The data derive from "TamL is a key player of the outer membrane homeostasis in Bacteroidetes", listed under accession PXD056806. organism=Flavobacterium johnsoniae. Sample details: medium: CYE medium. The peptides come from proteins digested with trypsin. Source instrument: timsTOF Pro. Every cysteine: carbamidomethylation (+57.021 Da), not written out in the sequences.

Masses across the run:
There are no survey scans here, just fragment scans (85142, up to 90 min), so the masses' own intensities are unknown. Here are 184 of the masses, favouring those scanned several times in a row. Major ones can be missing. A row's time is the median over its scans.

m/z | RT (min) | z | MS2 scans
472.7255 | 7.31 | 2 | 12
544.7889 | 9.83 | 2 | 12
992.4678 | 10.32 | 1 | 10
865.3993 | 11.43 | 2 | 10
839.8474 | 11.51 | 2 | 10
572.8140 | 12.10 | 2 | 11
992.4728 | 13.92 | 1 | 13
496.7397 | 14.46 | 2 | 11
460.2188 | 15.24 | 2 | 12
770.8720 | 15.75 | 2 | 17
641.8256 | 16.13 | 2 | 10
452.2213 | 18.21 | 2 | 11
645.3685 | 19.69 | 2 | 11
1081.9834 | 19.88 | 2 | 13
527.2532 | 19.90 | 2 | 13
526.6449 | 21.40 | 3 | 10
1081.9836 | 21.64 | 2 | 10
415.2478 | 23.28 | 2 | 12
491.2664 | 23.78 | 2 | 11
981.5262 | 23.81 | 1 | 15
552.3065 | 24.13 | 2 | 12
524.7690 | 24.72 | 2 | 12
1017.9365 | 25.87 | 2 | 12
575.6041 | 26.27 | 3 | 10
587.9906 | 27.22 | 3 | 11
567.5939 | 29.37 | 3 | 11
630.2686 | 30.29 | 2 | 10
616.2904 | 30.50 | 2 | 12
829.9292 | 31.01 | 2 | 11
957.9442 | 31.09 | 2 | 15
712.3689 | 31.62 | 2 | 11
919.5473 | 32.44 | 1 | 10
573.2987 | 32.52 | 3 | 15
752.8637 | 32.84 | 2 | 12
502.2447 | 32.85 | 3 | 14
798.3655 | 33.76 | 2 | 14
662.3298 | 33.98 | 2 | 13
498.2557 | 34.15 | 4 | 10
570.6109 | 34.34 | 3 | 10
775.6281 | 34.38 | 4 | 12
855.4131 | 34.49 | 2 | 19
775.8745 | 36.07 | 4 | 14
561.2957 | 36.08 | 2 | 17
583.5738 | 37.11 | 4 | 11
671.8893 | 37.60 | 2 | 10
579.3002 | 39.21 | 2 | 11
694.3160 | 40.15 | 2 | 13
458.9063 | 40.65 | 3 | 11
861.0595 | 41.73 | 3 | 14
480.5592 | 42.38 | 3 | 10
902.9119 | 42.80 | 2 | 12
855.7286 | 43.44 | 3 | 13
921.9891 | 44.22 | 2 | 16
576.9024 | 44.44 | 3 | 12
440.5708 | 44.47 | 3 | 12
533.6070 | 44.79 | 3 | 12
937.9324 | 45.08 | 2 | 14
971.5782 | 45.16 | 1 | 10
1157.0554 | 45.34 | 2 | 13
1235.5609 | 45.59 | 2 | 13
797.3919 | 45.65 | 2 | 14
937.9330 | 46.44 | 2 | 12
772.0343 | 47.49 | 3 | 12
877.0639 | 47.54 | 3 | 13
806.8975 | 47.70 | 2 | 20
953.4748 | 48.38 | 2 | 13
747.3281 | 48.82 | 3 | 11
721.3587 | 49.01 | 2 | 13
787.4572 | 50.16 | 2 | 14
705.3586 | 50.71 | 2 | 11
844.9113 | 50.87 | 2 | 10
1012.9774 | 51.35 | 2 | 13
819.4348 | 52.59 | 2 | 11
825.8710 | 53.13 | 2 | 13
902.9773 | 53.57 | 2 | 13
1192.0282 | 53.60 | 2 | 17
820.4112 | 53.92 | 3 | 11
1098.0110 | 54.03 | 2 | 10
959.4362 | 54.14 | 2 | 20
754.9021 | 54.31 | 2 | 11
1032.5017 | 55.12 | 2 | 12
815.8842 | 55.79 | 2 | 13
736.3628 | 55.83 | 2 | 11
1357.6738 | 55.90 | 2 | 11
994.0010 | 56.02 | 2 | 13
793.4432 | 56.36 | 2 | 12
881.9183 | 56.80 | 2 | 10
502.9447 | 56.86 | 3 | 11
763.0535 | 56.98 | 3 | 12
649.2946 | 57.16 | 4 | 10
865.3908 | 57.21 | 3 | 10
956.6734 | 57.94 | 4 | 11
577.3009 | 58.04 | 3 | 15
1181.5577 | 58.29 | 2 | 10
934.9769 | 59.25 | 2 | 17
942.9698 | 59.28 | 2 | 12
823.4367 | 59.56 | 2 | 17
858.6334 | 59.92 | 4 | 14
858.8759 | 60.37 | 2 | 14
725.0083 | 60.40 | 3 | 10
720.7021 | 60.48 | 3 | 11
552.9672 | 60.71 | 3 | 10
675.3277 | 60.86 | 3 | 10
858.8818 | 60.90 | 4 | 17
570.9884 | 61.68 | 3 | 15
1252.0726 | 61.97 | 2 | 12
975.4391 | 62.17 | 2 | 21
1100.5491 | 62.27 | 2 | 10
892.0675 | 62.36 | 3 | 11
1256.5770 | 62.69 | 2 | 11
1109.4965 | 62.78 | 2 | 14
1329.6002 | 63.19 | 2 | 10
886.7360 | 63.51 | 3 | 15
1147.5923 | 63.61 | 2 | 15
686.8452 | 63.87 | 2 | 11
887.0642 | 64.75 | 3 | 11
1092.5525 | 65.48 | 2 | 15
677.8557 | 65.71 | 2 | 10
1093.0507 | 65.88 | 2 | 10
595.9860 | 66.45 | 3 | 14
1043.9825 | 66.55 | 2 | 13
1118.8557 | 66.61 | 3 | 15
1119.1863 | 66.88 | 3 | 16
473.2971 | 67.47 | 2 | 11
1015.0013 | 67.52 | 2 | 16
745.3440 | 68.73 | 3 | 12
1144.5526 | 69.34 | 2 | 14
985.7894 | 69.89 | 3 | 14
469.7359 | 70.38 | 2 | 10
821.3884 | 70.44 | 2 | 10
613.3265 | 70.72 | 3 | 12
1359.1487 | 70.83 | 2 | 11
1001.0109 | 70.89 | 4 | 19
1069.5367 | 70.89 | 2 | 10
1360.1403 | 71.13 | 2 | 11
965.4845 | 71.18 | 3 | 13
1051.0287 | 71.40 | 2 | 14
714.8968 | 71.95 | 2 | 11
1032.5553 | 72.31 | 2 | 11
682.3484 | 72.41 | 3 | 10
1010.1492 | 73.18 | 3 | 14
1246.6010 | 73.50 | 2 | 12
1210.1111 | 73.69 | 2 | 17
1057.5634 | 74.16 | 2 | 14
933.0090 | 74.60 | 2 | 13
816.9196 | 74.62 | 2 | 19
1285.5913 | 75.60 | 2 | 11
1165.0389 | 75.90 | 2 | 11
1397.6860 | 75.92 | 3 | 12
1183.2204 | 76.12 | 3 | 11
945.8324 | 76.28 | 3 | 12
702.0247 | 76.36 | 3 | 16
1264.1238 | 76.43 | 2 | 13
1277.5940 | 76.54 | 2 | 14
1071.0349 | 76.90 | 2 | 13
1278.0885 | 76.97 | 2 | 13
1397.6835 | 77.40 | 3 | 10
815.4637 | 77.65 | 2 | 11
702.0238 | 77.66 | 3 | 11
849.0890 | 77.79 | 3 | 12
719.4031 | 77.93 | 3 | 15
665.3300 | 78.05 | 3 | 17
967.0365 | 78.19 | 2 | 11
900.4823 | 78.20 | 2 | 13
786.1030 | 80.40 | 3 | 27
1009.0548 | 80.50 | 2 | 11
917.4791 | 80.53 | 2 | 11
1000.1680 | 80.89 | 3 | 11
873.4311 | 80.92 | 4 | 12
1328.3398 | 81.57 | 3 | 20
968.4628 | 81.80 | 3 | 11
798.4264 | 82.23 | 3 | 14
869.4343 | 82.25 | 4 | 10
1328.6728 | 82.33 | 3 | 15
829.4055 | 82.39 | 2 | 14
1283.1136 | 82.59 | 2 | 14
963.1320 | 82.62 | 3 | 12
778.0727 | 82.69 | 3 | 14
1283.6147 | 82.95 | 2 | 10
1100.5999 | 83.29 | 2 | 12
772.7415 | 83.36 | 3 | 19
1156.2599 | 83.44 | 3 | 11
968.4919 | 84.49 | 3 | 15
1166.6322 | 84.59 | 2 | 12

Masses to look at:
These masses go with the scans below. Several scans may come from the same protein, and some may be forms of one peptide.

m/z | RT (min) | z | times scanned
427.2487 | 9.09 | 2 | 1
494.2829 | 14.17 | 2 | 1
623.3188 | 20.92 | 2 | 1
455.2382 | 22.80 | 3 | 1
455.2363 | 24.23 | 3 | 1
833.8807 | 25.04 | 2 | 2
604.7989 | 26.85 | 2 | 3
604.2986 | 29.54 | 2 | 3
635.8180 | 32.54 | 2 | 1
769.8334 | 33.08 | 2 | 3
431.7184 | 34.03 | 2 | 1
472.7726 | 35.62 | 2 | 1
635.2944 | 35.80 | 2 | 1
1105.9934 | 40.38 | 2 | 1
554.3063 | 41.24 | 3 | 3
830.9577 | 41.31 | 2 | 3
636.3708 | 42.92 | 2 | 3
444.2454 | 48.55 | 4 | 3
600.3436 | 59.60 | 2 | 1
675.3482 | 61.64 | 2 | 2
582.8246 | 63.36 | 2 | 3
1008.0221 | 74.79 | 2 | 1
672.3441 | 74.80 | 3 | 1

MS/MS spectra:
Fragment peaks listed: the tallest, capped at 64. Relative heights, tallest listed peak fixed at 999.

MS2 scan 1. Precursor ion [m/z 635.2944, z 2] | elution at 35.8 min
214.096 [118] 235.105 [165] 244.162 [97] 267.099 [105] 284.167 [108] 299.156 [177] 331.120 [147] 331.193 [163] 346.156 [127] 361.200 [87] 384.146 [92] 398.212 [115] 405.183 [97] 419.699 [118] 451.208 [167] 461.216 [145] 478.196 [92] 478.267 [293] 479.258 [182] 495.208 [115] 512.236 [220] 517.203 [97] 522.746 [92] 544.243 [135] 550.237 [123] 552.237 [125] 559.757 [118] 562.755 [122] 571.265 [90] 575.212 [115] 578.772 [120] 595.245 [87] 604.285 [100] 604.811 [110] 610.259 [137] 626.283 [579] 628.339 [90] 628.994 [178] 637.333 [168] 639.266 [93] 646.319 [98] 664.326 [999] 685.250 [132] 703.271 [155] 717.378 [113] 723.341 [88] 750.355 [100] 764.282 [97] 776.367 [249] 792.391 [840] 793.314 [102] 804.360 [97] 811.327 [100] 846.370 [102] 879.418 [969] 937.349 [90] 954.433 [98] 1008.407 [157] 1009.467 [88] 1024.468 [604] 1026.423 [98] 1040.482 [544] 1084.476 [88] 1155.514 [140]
Assigned peaks: none
Shortlist: unidentified

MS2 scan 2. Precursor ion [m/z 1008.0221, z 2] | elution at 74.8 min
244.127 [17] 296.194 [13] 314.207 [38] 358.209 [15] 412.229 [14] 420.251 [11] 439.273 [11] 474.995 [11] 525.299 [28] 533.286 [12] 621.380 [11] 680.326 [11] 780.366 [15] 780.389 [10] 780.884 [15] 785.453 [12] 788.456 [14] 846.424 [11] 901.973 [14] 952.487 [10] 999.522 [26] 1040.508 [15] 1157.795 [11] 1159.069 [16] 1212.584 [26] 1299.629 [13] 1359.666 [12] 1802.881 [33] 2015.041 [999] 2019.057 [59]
Assigned peaks: 533.286 -> y4, 788.456 -> y7 +AAI, 1212.584 -> y11, 1359.666 -> y12 +F, 680.326 -> y12^2, 780.389 -> y14^2 +SL, 1802.881 -> y17 +TAA, 314.207 -> b3 +IVT, 296.194 -> b3-H2O, 525.299 -> b6-H2O, 785.453 -> b8-H2O, 846.424 -> b17-H2O^2, 999.522 -> parent-NH3^2, 2015.041 -> parent, 780.884 -> y14^2+i
Shortlist:
1. IVTAASLFDGHDAAINIMR, 0.90
Source protein: Fused isobutyryl-CoA mutase (icmF, A5FHG1)

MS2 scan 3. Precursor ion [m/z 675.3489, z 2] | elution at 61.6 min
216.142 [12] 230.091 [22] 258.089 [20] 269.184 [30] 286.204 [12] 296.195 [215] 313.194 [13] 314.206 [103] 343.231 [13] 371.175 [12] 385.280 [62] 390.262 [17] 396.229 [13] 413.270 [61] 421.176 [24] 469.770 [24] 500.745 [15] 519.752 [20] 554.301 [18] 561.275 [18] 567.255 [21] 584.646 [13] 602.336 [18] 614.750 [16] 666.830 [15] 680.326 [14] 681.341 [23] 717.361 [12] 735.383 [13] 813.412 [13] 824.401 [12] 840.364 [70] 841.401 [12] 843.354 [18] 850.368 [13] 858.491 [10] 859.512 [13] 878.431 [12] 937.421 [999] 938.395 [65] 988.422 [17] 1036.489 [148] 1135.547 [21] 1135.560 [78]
Assigned peaks: 567.255 -> y4, 680.326 -> y5 +L, 840.364 -> y6 +C, 937.421 -> y7 +P, 1036.489 -> y8 +V, 1135.560 -> y9 +V, 314.206 -> b3 +LTV, 413.270 -> b4 +V, 296.195 -> b3-H2O, 385.280 -> a4, 666.830 -> parent-NH3^2, 258.089 -> int. PC, 371.175 -> int. PCL
Shortlist:
1. LTVVPCLNYDR, 0.99
Source protein: Uncharacterized conserved protein UCP016719 (Fjoh_4806, A5FAG3)

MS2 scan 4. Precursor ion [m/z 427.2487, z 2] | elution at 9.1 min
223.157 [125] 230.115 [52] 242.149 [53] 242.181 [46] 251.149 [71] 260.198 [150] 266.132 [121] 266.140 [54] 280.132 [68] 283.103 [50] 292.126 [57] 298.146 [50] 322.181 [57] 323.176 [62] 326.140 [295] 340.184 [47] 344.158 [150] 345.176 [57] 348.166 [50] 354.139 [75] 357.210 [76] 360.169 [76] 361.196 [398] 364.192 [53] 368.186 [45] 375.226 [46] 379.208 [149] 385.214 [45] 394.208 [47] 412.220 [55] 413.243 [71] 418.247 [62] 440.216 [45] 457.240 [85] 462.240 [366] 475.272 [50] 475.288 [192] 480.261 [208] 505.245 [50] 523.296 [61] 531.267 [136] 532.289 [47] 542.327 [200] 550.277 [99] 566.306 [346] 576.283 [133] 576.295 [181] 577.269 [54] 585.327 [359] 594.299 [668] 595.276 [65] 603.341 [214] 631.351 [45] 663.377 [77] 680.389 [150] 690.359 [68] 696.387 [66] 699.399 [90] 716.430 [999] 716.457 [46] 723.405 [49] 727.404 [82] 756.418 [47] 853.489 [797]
Assigned peaks: 260.198 -> y2 +LK, 475.288 -> y4 +TN, 603.341 -> y5 +Q, 716.430 -> y6 +L, 251.149 -> b2 +HL, 379.208 -> b3 +Q, 480.261 -> b4 +T, 594.299 -> b5 +N, 357.210 -> y3-NH3, 585.327 -> y5-H2O, 699.399 -> y6-NH3, 361.196 -> b3-H2O, 462.240 -> b4-H2O, 576.283 -> b5-H2O, 577.269 -> b5-NH3, 690.359 -> b6-NH3, 223.157 -> a2, 566.306 -> a5, 418.247 -> parent-H2O^2, 853.489 -> parent, 230.115 -> int. QT, 242.149 -> int. LQ, 344.158 -> int. QTN, 457.240 -> int. LQTN
Shortlist:
1. HLQTNLK, 0.98
Source protein: Chromosome segregation protein (Fjoh_2587, A5FGQ3)

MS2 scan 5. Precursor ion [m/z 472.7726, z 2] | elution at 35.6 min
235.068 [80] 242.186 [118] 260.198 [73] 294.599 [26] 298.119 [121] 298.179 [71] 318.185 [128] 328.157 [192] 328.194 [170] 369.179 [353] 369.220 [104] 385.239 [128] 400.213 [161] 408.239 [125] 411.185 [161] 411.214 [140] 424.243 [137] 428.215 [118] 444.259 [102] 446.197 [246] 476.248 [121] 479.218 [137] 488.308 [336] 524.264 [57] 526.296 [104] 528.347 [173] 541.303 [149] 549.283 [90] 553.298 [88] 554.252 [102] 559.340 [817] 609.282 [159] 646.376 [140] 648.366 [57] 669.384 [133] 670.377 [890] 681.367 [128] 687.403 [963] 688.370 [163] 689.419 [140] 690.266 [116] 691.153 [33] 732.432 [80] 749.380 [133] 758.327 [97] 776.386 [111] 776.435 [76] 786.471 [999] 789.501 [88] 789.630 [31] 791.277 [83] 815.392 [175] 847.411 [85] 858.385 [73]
Assigned peaks: 260.198 -> y2 +LK, 488.308 -> y4 +DI, 559.340 -> y5 +A, 687.403 -> y6 +Q, 786.471 -> y7 +V, 444.259 -> y8^2 +T, 242.186 -> y2-H2O, 669.384 -> y6-H2O, 670.377 -> y6-NH3, 369.179 -> b4-NH3, 554.252 -> b6-H2O, 428.215 -> int. QADI
Shortlist:
1. GTVQADILK, 0.98
Source protein: Fused isobutyryl-CoA mutase (icmF, A5FHG1)

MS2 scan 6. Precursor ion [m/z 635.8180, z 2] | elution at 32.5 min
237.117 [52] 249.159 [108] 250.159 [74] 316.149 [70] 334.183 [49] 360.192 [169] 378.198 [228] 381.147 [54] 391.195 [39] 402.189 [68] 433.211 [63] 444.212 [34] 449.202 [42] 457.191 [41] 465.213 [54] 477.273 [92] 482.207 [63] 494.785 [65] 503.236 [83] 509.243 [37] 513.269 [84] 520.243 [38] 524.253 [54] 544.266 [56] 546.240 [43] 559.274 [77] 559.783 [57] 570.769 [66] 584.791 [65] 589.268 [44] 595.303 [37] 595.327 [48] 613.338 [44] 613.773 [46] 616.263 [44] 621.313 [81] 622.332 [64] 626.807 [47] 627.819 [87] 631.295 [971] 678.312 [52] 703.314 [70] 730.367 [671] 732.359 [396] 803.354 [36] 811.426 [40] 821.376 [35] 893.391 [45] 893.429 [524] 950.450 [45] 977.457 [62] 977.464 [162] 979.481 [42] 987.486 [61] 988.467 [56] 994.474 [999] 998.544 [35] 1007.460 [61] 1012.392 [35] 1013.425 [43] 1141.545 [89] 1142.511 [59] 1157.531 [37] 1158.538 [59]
Assigned peaks: 544.266 -> y4, 631.295 -> y5 +S, 316.149 -> y5^2, 730.367 -> y6 +V, 893.429 -> y7 +Y, 994.474 -> y8 +T, 1157.531 -> y9 +Y, 378.198 -> b3 +LYT, 977.457 -> y8-NH3, 570.769 -> y9-NH3^2, 360.192 -> b3-H2O, 622.332 -> b5-H2O, 249.159 -> a2, 626.807 -> parent-H2O^2
Shortlist:
1. LYTYVSTMHR, 0.99
Source protein: Uncharacterized conserved protein UCP016719 (Fjoh_4806, A5FAG3)

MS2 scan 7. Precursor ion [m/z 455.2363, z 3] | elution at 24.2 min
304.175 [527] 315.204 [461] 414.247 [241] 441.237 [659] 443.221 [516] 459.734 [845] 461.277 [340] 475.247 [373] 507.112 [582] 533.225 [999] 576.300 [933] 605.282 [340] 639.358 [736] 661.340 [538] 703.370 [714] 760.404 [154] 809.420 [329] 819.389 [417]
Assigned peaks: 315.204 -> y3 +PAK, 661.340 -> y7, 760.404 -> y8 +V, 304.175 -> b2 +RF, 441.237 -> b3 +H, 703.370 -> b5 +YV, 459.734 -> b8^2 +SAG
Shortlist:
1. RFHYVSAGMPAK, 0.99
Source protein: Fused isobutyryl-CoA mutase (icmF, A5FHG1)

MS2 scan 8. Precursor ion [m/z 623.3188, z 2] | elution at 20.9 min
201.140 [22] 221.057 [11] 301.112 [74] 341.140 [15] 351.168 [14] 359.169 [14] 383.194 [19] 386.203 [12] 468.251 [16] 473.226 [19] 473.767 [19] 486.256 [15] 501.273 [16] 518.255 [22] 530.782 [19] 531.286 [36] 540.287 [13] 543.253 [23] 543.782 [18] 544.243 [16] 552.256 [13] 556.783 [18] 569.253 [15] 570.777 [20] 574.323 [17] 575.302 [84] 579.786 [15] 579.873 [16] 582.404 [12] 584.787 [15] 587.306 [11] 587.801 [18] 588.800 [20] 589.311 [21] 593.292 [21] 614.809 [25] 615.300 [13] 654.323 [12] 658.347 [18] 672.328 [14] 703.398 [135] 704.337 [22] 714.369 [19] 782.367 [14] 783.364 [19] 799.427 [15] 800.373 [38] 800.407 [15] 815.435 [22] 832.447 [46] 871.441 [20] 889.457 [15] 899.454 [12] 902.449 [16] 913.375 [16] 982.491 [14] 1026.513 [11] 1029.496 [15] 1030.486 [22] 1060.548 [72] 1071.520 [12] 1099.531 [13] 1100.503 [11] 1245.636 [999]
Assigned peaks: 575.302 -> y5, 703.398 -> y6 +K, 832.447 -> y7 +E, 1060.548 -> y9 +DL, 530.782 -> y9^2, 587.801 -> y10^2 +N, 301.112 -> b3 +AND, 800.373 -> b7, 899.454 -> b8 +V, 1099.531 -> b10 +EA, 782.367 -> b7-H2O, 783.364 -> b7-NH3, 614.809 -> parent-NH3^2, 1245.636 -> parent, 486.256 -> int. DLEK
Shortlist:
1. ANDLEKEVEAK, 0.99
Source protein: Fused isobutyryl-CoA mutase (icmF, A5FHG1)

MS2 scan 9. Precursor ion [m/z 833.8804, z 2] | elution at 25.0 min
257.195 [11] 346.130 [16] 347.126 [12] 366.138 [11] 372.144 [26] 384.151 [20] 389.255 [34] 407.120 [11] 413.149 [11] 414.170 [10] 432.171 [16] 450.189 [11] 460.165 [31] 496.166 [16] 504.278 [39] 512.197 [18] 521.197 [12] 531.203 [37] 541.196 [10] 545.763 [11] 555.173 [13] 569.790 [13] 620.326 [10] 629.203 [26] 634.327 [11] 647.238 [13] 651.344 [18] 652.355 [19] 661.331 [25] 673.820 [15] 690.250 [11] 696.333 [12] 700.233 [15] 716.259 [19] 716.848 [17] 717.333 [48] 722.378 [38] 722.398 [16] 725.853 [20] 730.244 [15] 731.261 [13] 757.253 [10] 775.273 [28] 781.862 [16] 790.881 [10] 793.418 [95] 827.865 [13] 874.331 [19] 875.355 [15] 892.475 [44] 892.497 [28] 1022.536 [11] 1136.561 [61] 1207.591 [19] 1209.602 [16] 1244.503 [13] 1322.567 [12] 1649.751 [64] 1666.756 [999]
Assigned peaks: 389.255 -> y3 +NKK, 504.278 -> y4 +D, 651.344 -> y5 +F, 722.378 -> y6 +A, 793.418 -> y7 +A, 892.497 -> y8 +V, 1136.561 -> y10 +DE, 1207.591 -> y11 +A, 661.331 -> y12^2 +N, 725.853 -> y13^2 +E, 346.130 -> b3 +SEE, 460.165 -> b4 +N, 531.203 -> b5 +A, 775.273 -> b7 +DE, 874.331 -> b8 +V, 257.195 -> y2-H2O, 634.327 -> y5-NH3, 716.848 -> y13-H2O^2, 717.333 -> y13-NH3^2, 781.862 -> y14-NH3^2, 629.203 -> b6-NH3, 757.253 -> b7-H2O, 432.171 -> a4, 1666.756 -> parent
Shortlist:
1. SEENADEVAAFDNKK, 0.99
Source protein: Chromosome segregation protein (Fjoh_2587, A5FGQ3)

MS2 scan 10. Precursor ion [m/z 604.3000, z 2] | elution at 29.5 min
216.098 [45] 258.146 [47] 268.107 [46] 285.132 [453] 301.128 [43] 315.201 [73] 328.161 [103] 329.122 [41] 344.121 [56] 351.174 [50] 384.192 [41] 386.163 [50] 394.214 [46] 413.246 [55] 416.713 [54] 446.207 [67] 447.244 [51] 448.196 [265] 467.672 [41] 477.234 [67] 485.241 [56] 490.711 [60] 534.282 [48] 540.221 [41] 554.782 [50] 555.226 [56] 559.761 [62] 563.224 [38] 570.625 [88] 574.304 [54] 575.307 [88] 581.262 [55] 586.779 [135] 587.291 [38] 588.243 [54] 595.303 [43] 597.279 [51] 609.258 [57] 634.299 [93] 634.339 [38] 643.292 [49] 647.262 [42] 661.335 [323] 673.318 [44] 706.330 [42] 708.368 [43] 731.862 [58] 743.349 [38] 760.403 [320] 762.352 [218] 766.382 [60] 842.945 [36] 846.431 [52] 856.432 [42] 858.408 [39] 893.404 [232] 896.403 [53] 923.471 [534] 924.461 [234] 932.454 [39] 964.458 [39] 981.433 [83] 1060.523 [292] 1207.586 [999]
Compared with scan 7, this peptide measures about 156.10 Da lighter. Shared peaks include that scan's y3, y7 and y8. Moved by the same mass: that scan's b3 to 285.132 (b2 here).
Assigned peaks: 315.201 -> y3 +PAK, 574.304 -> y6 +AGM, 661.335 -> y7 +S, 760.403 -> y8 +V, 923.471 -> y9 +Y, 1060.523 -> y10 +H, 285.132 -> b2 +FH, 448.196 -> b3 +Y, 634.299 -> b5 +VS, 762.352 -> b7 +AG, 893.404 -> b8 +M, 595.303 -> parent-H2O^2, 1207.586 -> parent, 216.098 -> int. SAG, 258.146 -> int. VSA, 301.128 -> int. HY
Shortlist:
1. FHYVSAGMPAK, 0.99
Source protein: Fused isobutyryl-CoA mutase (icmF, A5FHG1)

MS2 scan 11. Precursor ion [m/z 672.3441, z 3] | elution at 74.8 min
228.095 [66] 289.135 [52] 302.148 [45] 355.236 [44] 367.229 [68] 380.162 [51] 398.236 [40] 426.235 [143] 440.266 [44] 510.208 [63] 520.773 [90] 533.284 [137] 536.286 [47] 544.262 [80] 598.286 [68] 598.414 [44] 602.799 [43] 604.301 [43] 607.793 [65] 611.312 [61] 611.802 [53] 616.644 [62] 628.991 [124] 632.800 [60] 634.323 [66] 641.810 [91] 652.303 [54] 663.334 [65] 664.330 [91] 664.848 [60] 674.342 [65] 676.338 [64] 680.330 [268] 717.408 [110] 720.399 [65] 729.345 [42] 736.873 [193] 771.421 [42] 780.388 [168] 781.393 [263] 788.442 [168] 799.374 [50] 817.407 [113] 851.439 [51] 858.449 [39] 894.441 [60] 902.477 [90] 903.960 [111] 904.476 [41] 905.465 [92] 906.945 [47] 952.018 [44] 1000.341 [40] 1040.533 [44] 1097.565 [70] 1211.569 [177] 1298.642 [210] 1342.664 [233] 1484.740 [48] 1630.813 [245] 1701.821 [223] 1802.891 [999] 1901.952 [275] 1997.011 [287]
Same neutral mass as scan 2, at another charge and at about the same time. Shared peaks include that scan's y4, y7, y12^2, y14^2 and y17.
Assigned peaks: 533.284 -> y4, 717.408 -> y6 +AI, 788.442 -> y7 +A, 1040.533 -> y9 +HD, 520.773 -> y9^2, 1097.565 -> y10 +G, 680.330 -> y12^2 +FD, 736.873 -> y13^2 +L, 780.388 -> y14^2 +S, 1630.813 -> y15 +A, 1701.821 -> y16 +A, 851.439 -> y16^2, 1802.891 -> y17 +T, 1901.952 -> y18 +V, 1298.642 -> b13, 289.135 -> y2-NH3, 771.421 -> y7-NH3, 598.286 -> y11-NH3^2, 367.229 -> b4-H2O, 676.338 -> b14-H2O^2
Shortlist:
1. IVTAASLFDGHDAAINIMR, 0.90
Source protein: Fused isobutyryl-CoA mutase (icmF, A5FHG1)

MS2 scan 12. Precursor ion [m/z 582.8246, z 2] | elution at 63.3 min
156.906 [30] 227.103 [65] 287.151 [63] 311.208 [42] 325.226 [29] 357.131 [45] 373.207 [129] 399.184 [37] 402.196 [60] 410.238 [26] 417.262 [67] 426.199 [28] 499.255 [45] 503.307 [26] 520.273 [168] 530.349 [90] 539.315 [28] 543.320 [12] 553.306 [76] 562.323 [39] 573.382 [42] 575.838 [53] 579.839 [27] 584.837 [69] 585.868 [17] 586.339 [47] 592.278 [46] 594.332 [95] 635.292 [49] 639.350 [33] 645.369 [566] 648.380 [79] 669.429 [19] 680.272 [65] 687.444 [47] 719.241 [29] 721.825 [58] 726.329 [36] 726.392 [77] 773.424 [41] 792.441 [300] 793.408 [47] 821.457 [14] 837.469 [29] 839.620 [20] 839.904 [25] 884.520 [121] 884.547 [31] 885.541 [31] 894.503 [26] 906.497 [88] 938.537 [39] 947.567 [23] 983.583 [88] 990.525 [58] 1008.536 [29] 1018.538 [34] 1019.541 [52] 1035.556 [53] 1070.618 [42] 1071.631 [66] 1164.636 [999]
Assigned peaks: 373.207 -> y3 +PEK, 520.273 -> y4 +F, 635.292 -> y5 +D, 1008.536 -> y8 +FLI, 417.262 -> b3 +RFL, 530.349 -> b4 +I, 645.369 -> b5 +D, 792.441 -> b6 +F, 1018.538 -> b8 +PE, 990.525 -> y8-H2O, 287.151 -> b2-NH3, 1164.636 -> parent
Shortlist:
1. RFLIDFPEK, 0.99
Source protein: Fused isobutyryl-CoA mutase (icmF, A5FHG1)

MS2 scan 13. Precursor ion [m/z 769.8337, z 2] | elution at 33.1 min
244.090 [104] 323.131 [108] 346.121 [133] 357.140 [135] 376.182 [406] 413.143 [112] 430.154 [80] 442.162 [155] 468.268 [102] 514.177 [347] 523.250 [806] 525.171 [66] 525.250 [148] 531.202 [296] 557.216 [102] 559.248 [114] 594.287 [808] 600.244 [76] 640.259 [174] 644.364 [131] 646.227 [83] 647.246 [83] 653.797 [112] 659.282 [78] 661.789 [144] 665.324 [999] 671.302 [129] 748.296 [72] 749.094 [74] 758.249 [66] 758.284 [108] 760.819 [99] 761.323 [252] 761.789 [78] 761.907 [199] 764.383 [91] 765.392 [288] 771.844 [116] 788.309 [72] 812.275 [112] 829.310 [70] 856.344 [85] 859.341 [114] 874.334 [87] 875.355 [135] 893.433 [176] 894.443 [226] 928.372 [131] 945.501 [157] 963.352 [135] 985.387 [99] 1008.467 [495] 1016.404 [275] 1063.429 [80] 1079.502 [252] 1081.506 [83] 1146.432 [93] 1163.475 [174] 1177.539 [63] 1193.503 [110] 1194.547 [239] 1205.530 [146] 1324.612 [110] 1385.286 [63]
Relative to scan 9, this peptide measures about 128.09 Da lighter. Recurring here: scan 9's b3, b5 and b8. Moved by the same mass: scan 9's y4 to 376.182 (y3 here), y5 to 523.250 (y4 here), y6 to 594.287 (y5 here), y7 to 665.324 (y6 here), y10 to 1008.467 (y9 here).
Assigned peaks: 376.182 -> y3 +DNK, 523.250 -> y4 +F, 594.287 -> y5 +A, 665.324 -> y6 +A, 764.383 -> y7 +V, 893.433 -> y8 +E, 1008.467 -> y9 +D, 1079.502 -> y10 +A, 661.789 -> y12^2 +EN, 346.121 -> b3 +SEE, 531.202 -> b5 +NA, 646.227 -> b6 +D, 874.334 -> b8 +EV, 1016.404 -> b10 +AA, 1163.475 -> b11 +F, 442.162 -> b4-H2O, 514.177 -> b5-NH3, 758.249 -> b7-NH3, 856.344 -> b8-H2O, 1146.432 -> b11-NH3, 760.819 -> parent-H2O^2, 761.323 -> parent-NH3^2, 244.090 -> int. EN, 430.154 -> int. ENAD
Shortlist:
1. SEENADEVAAFDNK, 0.99
Source protein: Chromosome segregation protein (Fjoh_2587, A5FGQ3)

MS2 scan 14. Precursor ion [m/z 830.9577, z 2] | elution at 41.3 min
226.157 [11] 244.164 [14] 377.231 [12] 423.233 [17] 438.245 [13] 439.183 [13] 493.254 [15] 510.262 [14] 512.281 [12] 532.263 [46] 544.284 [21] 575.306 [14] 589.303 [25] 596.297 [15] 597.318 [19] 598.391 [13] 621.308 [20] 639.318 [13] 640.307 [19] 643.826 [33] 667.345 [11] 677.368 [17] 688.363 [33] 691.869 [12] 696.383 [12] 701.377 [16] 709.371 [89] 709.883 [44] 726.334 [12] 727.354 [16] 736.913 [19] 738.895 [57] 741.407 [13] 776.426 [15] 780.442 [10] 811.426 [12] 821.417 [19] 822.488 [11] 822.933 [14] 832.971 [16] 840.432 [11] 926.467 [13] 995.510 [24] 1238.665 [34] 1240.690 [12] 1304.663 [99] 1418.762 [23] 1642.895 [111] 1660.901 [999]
Assigned peaks: 244.164 -> y2 +PK, 598.391 -> y5 +LQI, 822.488 -> y7 +SH, 1238.665 -> y11, 688.363 -> y12^2 +H, 738.895 -> y13^2 +T, 423.233 -> b4, 510.262 -> b5 +S, 639.318 -> b6 +E, 726.334 -> b7 +S, 926.467 -> b9 +LS, 532.263 -> b10^2 +H, 1304.663 -> b12 +LQ, 709.371 -> b13^2 +I, 621.308 -> b6-H2O, 821.417 -> b8-H2O, 643.826 -> b12-H2O^2, 1660.901 -> parent
Shortlist:
1. IATHSESLSHLQIPK, 0.99
Source protein: Fused isobutyryl-CoA mutase (icmF, A5FHG1)

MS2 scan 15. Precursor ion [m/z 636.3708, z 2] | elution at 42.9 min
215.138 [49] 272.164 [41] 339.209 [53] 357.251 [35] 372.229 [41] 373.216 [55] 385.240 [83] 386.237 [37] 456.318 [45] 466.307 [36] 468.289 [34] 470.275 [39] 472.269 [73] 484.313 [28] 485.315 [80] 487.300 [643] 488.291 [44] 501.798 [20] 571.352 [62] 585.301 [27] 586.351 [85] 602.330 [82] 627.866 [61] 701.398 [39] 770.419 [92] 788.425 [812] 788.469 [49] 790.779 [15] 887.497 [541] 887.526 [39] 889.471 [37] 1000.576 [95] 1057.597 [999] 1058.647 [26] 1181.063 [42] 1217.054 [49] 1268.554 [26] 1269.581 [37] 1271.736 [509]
Assigned peaks: 487.300 -> y4, 602.330 -> y5 +D, 701.398 -> y6 +V, 788.425 -> y7 +S, 887.497 -> y8 +V, 1000.576 -> y9 +L, 1057.597 -> y10 +G, 215.138 -> b2 +TI, 272.164 -> b3 +G, 385.240 -> b4 +L, 484.313 -> b5 +V, 571.352 -> b6 +S, 372.229 -> y3-H2O, 373.216 -> y3-NH3, 470.275 -> y4-NH3, 585.301 -> y5-NH3, 770.419 -> y7-H2O, 466.307 -> b5-H2O, 357.251 -> a4, 456.318 -> a5, 627.866 -> parent-NH3^2, 1271.736 -> parent
Shortlist:
1. TIGLVSVDPSKR, 0.99
Source protein: Fused isobutyryl-CoA mutase (icmF, A5FHG1)

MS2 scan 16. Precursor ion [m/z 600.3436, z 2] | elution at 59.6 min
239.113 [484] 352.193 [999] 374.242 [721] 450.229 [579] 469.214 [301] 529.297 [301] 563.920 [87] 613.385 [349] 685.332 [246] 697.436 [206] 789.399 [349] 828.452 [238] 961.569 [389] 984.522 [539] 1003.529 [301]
Assigned peaks: 374.242 -> y3 +VQK, 961.569 -> y8, 239.113 -> b2 +TH, 352.193 -> b3 +L
Shortlist:
1. THLVDFLVQK, 0.90
Source protein: Uncharacterized conserved protein UCP016719 (Fjoh_4806, A5FAG3)

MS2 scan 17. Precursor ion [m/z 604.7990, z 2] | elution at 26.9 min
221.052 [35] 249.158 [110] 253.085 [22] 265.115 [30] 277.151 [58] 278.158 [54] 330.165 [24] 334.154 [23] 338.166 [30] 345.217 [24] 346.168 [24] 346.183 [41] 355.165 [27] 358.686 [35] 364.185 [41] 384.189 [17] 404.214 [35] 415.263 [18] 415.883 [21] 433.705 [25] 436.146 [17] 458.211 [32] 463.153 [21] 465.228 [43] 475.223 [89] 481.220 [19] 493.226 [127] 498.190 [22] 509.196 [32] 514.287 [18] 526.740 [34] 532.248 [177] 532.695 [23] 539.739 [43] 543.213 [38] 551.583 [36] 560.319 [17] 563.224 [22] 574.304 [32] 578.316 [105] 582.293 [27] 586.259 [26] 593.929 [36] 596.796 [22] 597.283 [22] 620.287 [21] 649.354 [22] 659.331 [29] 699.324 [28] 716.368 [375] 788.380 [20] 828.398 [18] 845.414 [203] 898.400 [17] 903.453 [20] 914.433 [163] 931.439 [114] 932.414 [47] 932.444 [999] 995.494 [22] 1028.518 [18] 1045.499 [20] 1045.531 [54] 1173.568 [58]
Assigned peaks: 532.248 -> y4, 716.368 -> y6 +IA, 358.686 -> y6^2, 845.414 -> y7 +E, 932.444 -> y8 +S, 1045.531 -> y9 +L, 277.151 -> b2 +YL, 364.185 -> b3 +S, 493.226 -> b4 +E, 586.259 -> y5-NH3, 828.398 -> y7-NH3, 914.433 -> y8-H2O, 458.211 -> y8-NH3^2, 1028.518 -> y9-NH3, 346.183 -> b3-H2O, 475.223 -> b4-H2O, 659.331 -> b6-H2O, 788.380 -> b7-H2O, 249.158 -> a2, 330.165 -> int. LSE
Shortlist:
1. YLSEIAENNR, 0.99
Source protein: Fused isobutyryl-CoA mutase (icmF, A5FHG1)

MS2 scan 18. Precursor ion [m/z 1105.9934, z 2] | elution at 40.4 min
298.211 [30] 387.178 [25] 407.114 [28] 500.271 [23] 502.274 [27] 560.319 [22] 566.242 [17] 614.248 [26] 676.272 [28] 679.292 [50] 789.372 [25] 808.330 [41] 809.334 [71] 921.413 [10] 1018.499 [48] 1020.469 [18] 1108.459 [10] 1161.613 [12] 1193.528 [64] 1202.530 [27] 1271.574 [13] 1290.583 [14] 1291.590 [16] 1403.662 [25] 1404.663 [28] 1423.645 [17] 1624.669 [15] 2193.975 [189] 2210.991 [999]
Assigned peaks: 679.292 -> y6, 808.330 -> y7 +E, 921.413 -> y8 +I, 1193.528 -> y11 +SNA, 500.271 -> b5, 1290.583 -> b13, 1403.662 -> b14 +I, 2210.991 -> parent, 1291.590 -> b13+i, 1404.663 -> b14+i
Shortlist:
1. SGIEISDSTQSNAIENSDSEK, 0.90
Source protein: Chromosome segregation protein (Fjoh_2587, A5FGQ3)

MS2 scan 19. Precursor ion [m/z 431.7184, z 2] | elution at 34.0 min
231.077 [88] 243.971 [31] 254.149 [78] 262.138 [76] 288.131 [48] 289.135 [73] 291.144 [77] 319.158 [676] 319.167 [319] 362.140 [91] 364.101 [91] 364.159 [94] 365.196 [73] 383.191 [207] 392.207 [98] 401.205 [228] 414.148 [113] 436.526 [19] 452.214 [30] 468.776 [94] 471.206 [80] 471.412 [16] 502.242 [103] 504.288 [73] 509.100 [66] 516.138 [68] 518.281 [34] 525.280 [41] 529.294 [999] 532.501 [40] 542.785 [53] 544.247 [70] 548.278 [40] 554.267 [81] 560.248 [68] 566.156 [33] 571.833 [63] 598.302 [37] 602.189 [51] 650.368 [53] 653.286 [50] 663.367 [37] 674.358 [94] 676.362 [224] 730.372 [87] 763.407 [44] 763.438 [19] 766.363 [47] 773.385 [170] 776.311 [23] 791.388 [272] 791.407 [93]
Assigned peaks: 262.138 -> y2 +DK, 319.158 -> y3 +G, 529.294 -> y5 +PI, 676.362 -> y6 +F, 791.388 -> y7 +D, 383.191 -> int. PIGD
Shortlist:
1. ADFPIGDK, 0.99
Source protein: Fused isobutyryl-CoA mutase (icmF, A5FHG1)

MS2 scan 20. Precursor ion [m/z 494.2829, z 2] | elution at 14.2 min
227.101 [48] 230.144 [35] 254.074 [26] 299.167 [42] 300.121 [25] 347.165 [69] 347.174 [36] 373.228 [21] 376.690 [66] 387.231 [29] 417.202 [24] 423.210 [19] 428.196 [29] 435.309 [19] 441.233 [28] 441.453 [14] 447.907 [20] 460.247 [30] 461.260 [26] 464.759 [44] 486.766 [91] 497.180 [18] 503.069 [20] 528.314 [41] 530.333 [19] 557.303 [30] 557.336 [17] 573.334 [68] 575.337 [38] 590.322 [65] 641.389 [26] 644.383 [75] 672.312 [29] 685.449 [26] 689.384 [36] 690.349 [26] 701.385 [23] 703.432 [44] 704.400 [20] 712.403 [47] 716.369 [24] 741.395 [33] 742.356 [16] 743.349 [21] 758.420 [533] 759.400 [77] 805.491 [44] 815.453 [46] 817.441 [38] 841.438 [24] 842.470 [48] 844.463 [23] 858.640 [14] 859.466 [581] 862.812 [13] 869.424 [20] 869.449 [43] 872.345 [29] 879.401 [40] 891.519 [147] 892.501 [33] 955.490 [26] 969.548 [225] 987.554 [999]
Assigned peaks: 347.165 -> y3 +GDR, 460.247 -> y4 +L, 573.334 -> y5 +L, 644.383 -> y6 +A, 701.385 -> y7 +G, 758.420 -> y8 +G, 859.466 -> y9 +T, 528.314 -> b6, 641.389 -> b7 +L, 741.395 -> y8-NH3, 841.438 -> y9-H2O, 987.554 -> parent
Shortlist:
1. KTGGALLGDR, 0.99
Source protein: Fused isobutyryl-CoA mutase (icmF, A5FHG1)

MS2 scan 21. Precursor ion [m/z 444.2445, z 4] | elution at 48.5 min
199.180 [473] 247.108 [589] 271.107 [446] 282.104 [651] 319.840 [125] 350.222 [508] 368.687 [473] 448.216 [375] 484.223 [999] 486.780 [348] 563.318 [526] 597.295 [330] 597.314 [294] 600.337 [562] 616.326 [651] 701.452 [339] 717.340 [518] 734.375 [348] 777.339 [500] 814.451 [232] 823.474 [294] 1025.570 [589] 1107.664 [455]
Assigned peaks: 484.223 -> y4, 597.314 -> y5 +L, 734.375 -> y6 +H, 616.326 -> y11^2, 600.337 -> b6, 717.340 -> y6-NH3, 199.180 -> a2, 350.222 -> int. VIH
Shortlist:
1. IIQSTGVEVIHLGHDR, 0.90
Source protein: Fused isobutyryl-CoA mutase (icmF, A5FHG1)

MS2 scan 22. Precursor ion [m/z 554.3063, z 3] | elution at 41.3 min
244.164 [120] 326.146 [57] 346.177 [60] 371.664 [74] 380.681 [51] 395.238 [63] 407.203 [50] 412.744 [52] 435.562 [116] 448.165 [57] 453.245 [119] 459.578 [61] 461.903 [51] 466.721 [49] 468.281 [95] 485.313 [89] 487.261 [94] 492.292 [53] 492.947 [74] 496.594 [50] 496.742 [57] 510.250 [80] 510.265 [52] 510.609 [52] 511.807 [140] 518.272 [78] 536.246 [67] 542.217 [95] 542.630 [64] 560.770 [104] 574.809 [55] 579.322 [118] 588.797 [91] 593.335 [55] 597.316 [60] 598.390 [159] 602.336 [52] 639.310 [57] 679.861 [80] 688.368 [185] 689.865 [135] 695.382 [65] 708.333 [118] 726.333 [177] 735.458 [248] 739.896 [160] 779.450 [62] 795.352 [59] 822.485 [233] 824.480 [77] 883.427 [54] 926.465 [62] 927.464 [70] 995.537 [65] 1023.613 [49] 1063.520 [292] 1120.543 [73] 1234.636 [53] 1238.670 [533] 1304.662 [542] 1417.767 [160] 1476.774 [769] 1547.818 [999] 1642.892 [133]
The same neutral mass as scan 14, at another charge and at about the same time. The peaks in common include scan 14's b7, b9, b12, y2, y5, y7, y11 and y12^2.
Assigned peaks: 244.164 -> y2 +PK, 485.313 -> y4 +QI, 598.390 -> y5 +L, 735.458 -> y6 +H, 822.485 -> y7 +S, 468.281 -> y8^2 +L, 511.807 -> y9^2 +S, 1238.670 -> y11 +SE, 688.368 -> y12^2 +H, 1476.774 -> y13 +T, 1547.818 -> y14 +A, 510.265 -> b5, 639.310 -> b6 +E, 726.333 -> b7 +S, 926.465 -> b9 +LS, 1063.520 -> b10 +H, 588.797 -> b11^2 +L, 1304.662 -> b12 +Q, 1417.767 -> b13 +I, 679.861 -> y12-NH3^2, 708.333 -> b7-H2O, 326.146 -> int. THS, 492.292 -> int. HLQI, 927.464 -> b9+i
Shortlist:
1. IATHSESLSHLQIPK, 0.99
Source protein: Fused isobutyryl-CoA mutase (icmF, A5FHG1)

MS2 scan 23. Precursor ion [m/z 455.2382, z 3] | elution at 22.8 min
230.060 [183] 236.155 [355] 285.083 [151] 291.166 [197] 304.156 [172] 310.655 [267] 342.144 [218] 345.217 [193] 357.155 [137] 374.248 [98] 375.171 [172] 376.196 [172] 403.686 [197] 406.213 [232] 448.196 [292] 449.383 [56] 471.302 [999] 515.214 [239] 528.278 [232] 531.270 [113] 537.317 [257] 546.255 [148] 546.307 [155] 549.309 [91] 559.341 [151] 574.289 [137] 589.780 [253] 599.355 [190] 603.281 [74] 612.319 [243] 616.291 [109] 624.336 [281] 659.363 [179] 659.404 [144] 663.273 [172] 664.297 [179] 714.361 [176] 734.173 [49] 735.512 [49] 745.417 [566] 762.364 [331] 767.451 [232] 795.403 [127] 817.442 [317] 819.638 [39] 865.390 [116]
Assigned peaks: 374.248 -> y3 +AKR, 471.302 -> y4 +P, 236.155 -> y4^2, 659.363 -> y6 +GM, 406.213 -> y11^3, 448.196 -> b3 +FHY, 616.291 -> b5-H2O, 357.155 -> int. AGMP
Shortlist:
1. FHYVSAGMPAKR, 0.99
Source protein: Fused isobutyryl-CoA mutase (icmF, A5FHG1)

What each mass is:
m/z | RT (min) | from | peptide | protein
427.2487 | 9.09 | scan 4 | HLQTNLK | Chromosome segregation protein (A5FGQ3)
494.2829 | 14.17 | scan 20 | KTGGALLGDR | icmF
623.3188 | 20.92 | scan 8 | ANDLEKEVEAK | icmF
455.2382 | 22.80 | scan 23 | FHYVSAGMPAKR | icmF
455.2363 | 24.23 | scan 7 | RFHYVSAGMPAK | icmF
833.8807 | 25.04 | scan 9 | SEENADEVAAFDNKK | Chromosome segregation protein (A5FGQ3)
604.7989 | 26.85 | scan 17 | YLSEIAENNR | icmF
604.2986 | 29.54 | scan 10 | FHYVSAGMPAK | icmF
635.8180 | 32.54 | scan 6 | LYTYVSTMHR | Uncharacterized conserved protein UCP016719 (A5FAG3)
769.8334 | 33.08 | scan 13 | SEENADEVAAFDNK | Chromosome segregation protein (A5FGQ3)
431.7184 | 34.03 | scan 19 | ADFPIGDK | icmF
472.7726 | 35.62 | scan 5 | GTVQADILK | icmF
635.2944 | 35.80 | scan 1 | unassigned | -
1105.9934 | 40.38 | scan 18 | SGIEISDSTQSNAIENSDSEK | Chromosome segregation protein (A5FGQ3)
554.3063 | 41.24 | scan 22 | IATHSESLSHLQIPK | icmF
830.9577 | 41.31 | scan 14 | IATHSESLSHLQIPK | icmF
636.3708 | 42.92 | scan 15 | TIGLVSVDPSKR | icmF
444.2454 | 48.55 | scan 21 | IIQSTGVEVIHLGHDR | icmF
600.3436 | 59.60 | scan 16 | THLVDFLVQK | Uncharacterized conserved protein UCP016719 (A5FAG3)
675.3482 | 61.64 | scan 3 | LTVVPCLNYDR | Uncharacterized conserved protein UCP016719 (A5FAG3)
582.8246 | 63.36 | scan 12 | RFLIDFPEK | icmF
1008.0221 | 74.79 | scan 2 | IVTAASLFDGHDAAINIMR | icmF
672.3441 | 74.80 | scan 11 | IVTAASLFDGHDAAINIMR | icmF

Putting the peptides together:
- Scans 2, 5, 7, 8, 10, 11, 12, 14, 15, 17, 19, 20, 21, 22 and 23: 13 peptides of Fused isobutyryl-CoA mutase (icmF, A5FHG1). These scans cover residues 15-33, 35-50, 143-150, 219-249, 433-442, 548-562, 619-631, 715-725 and 782-790 of its 1146 residues.
- Scans 3, 6 and 16: 3 peptides of Uncharacterized conserved protein UCP016719 (Fjoh_4806, A5FAG3). These scans cover residues 52-61, 129-138 and 210-220 of its 379 residues.
- Scans 4, 9, 13 and 18: 4 peptides of Chromosome segregation protein (Fjoh_2587, A5FGQ3). These scans cover residues 16-36, 175-181 and 489-503 of its 659 residues.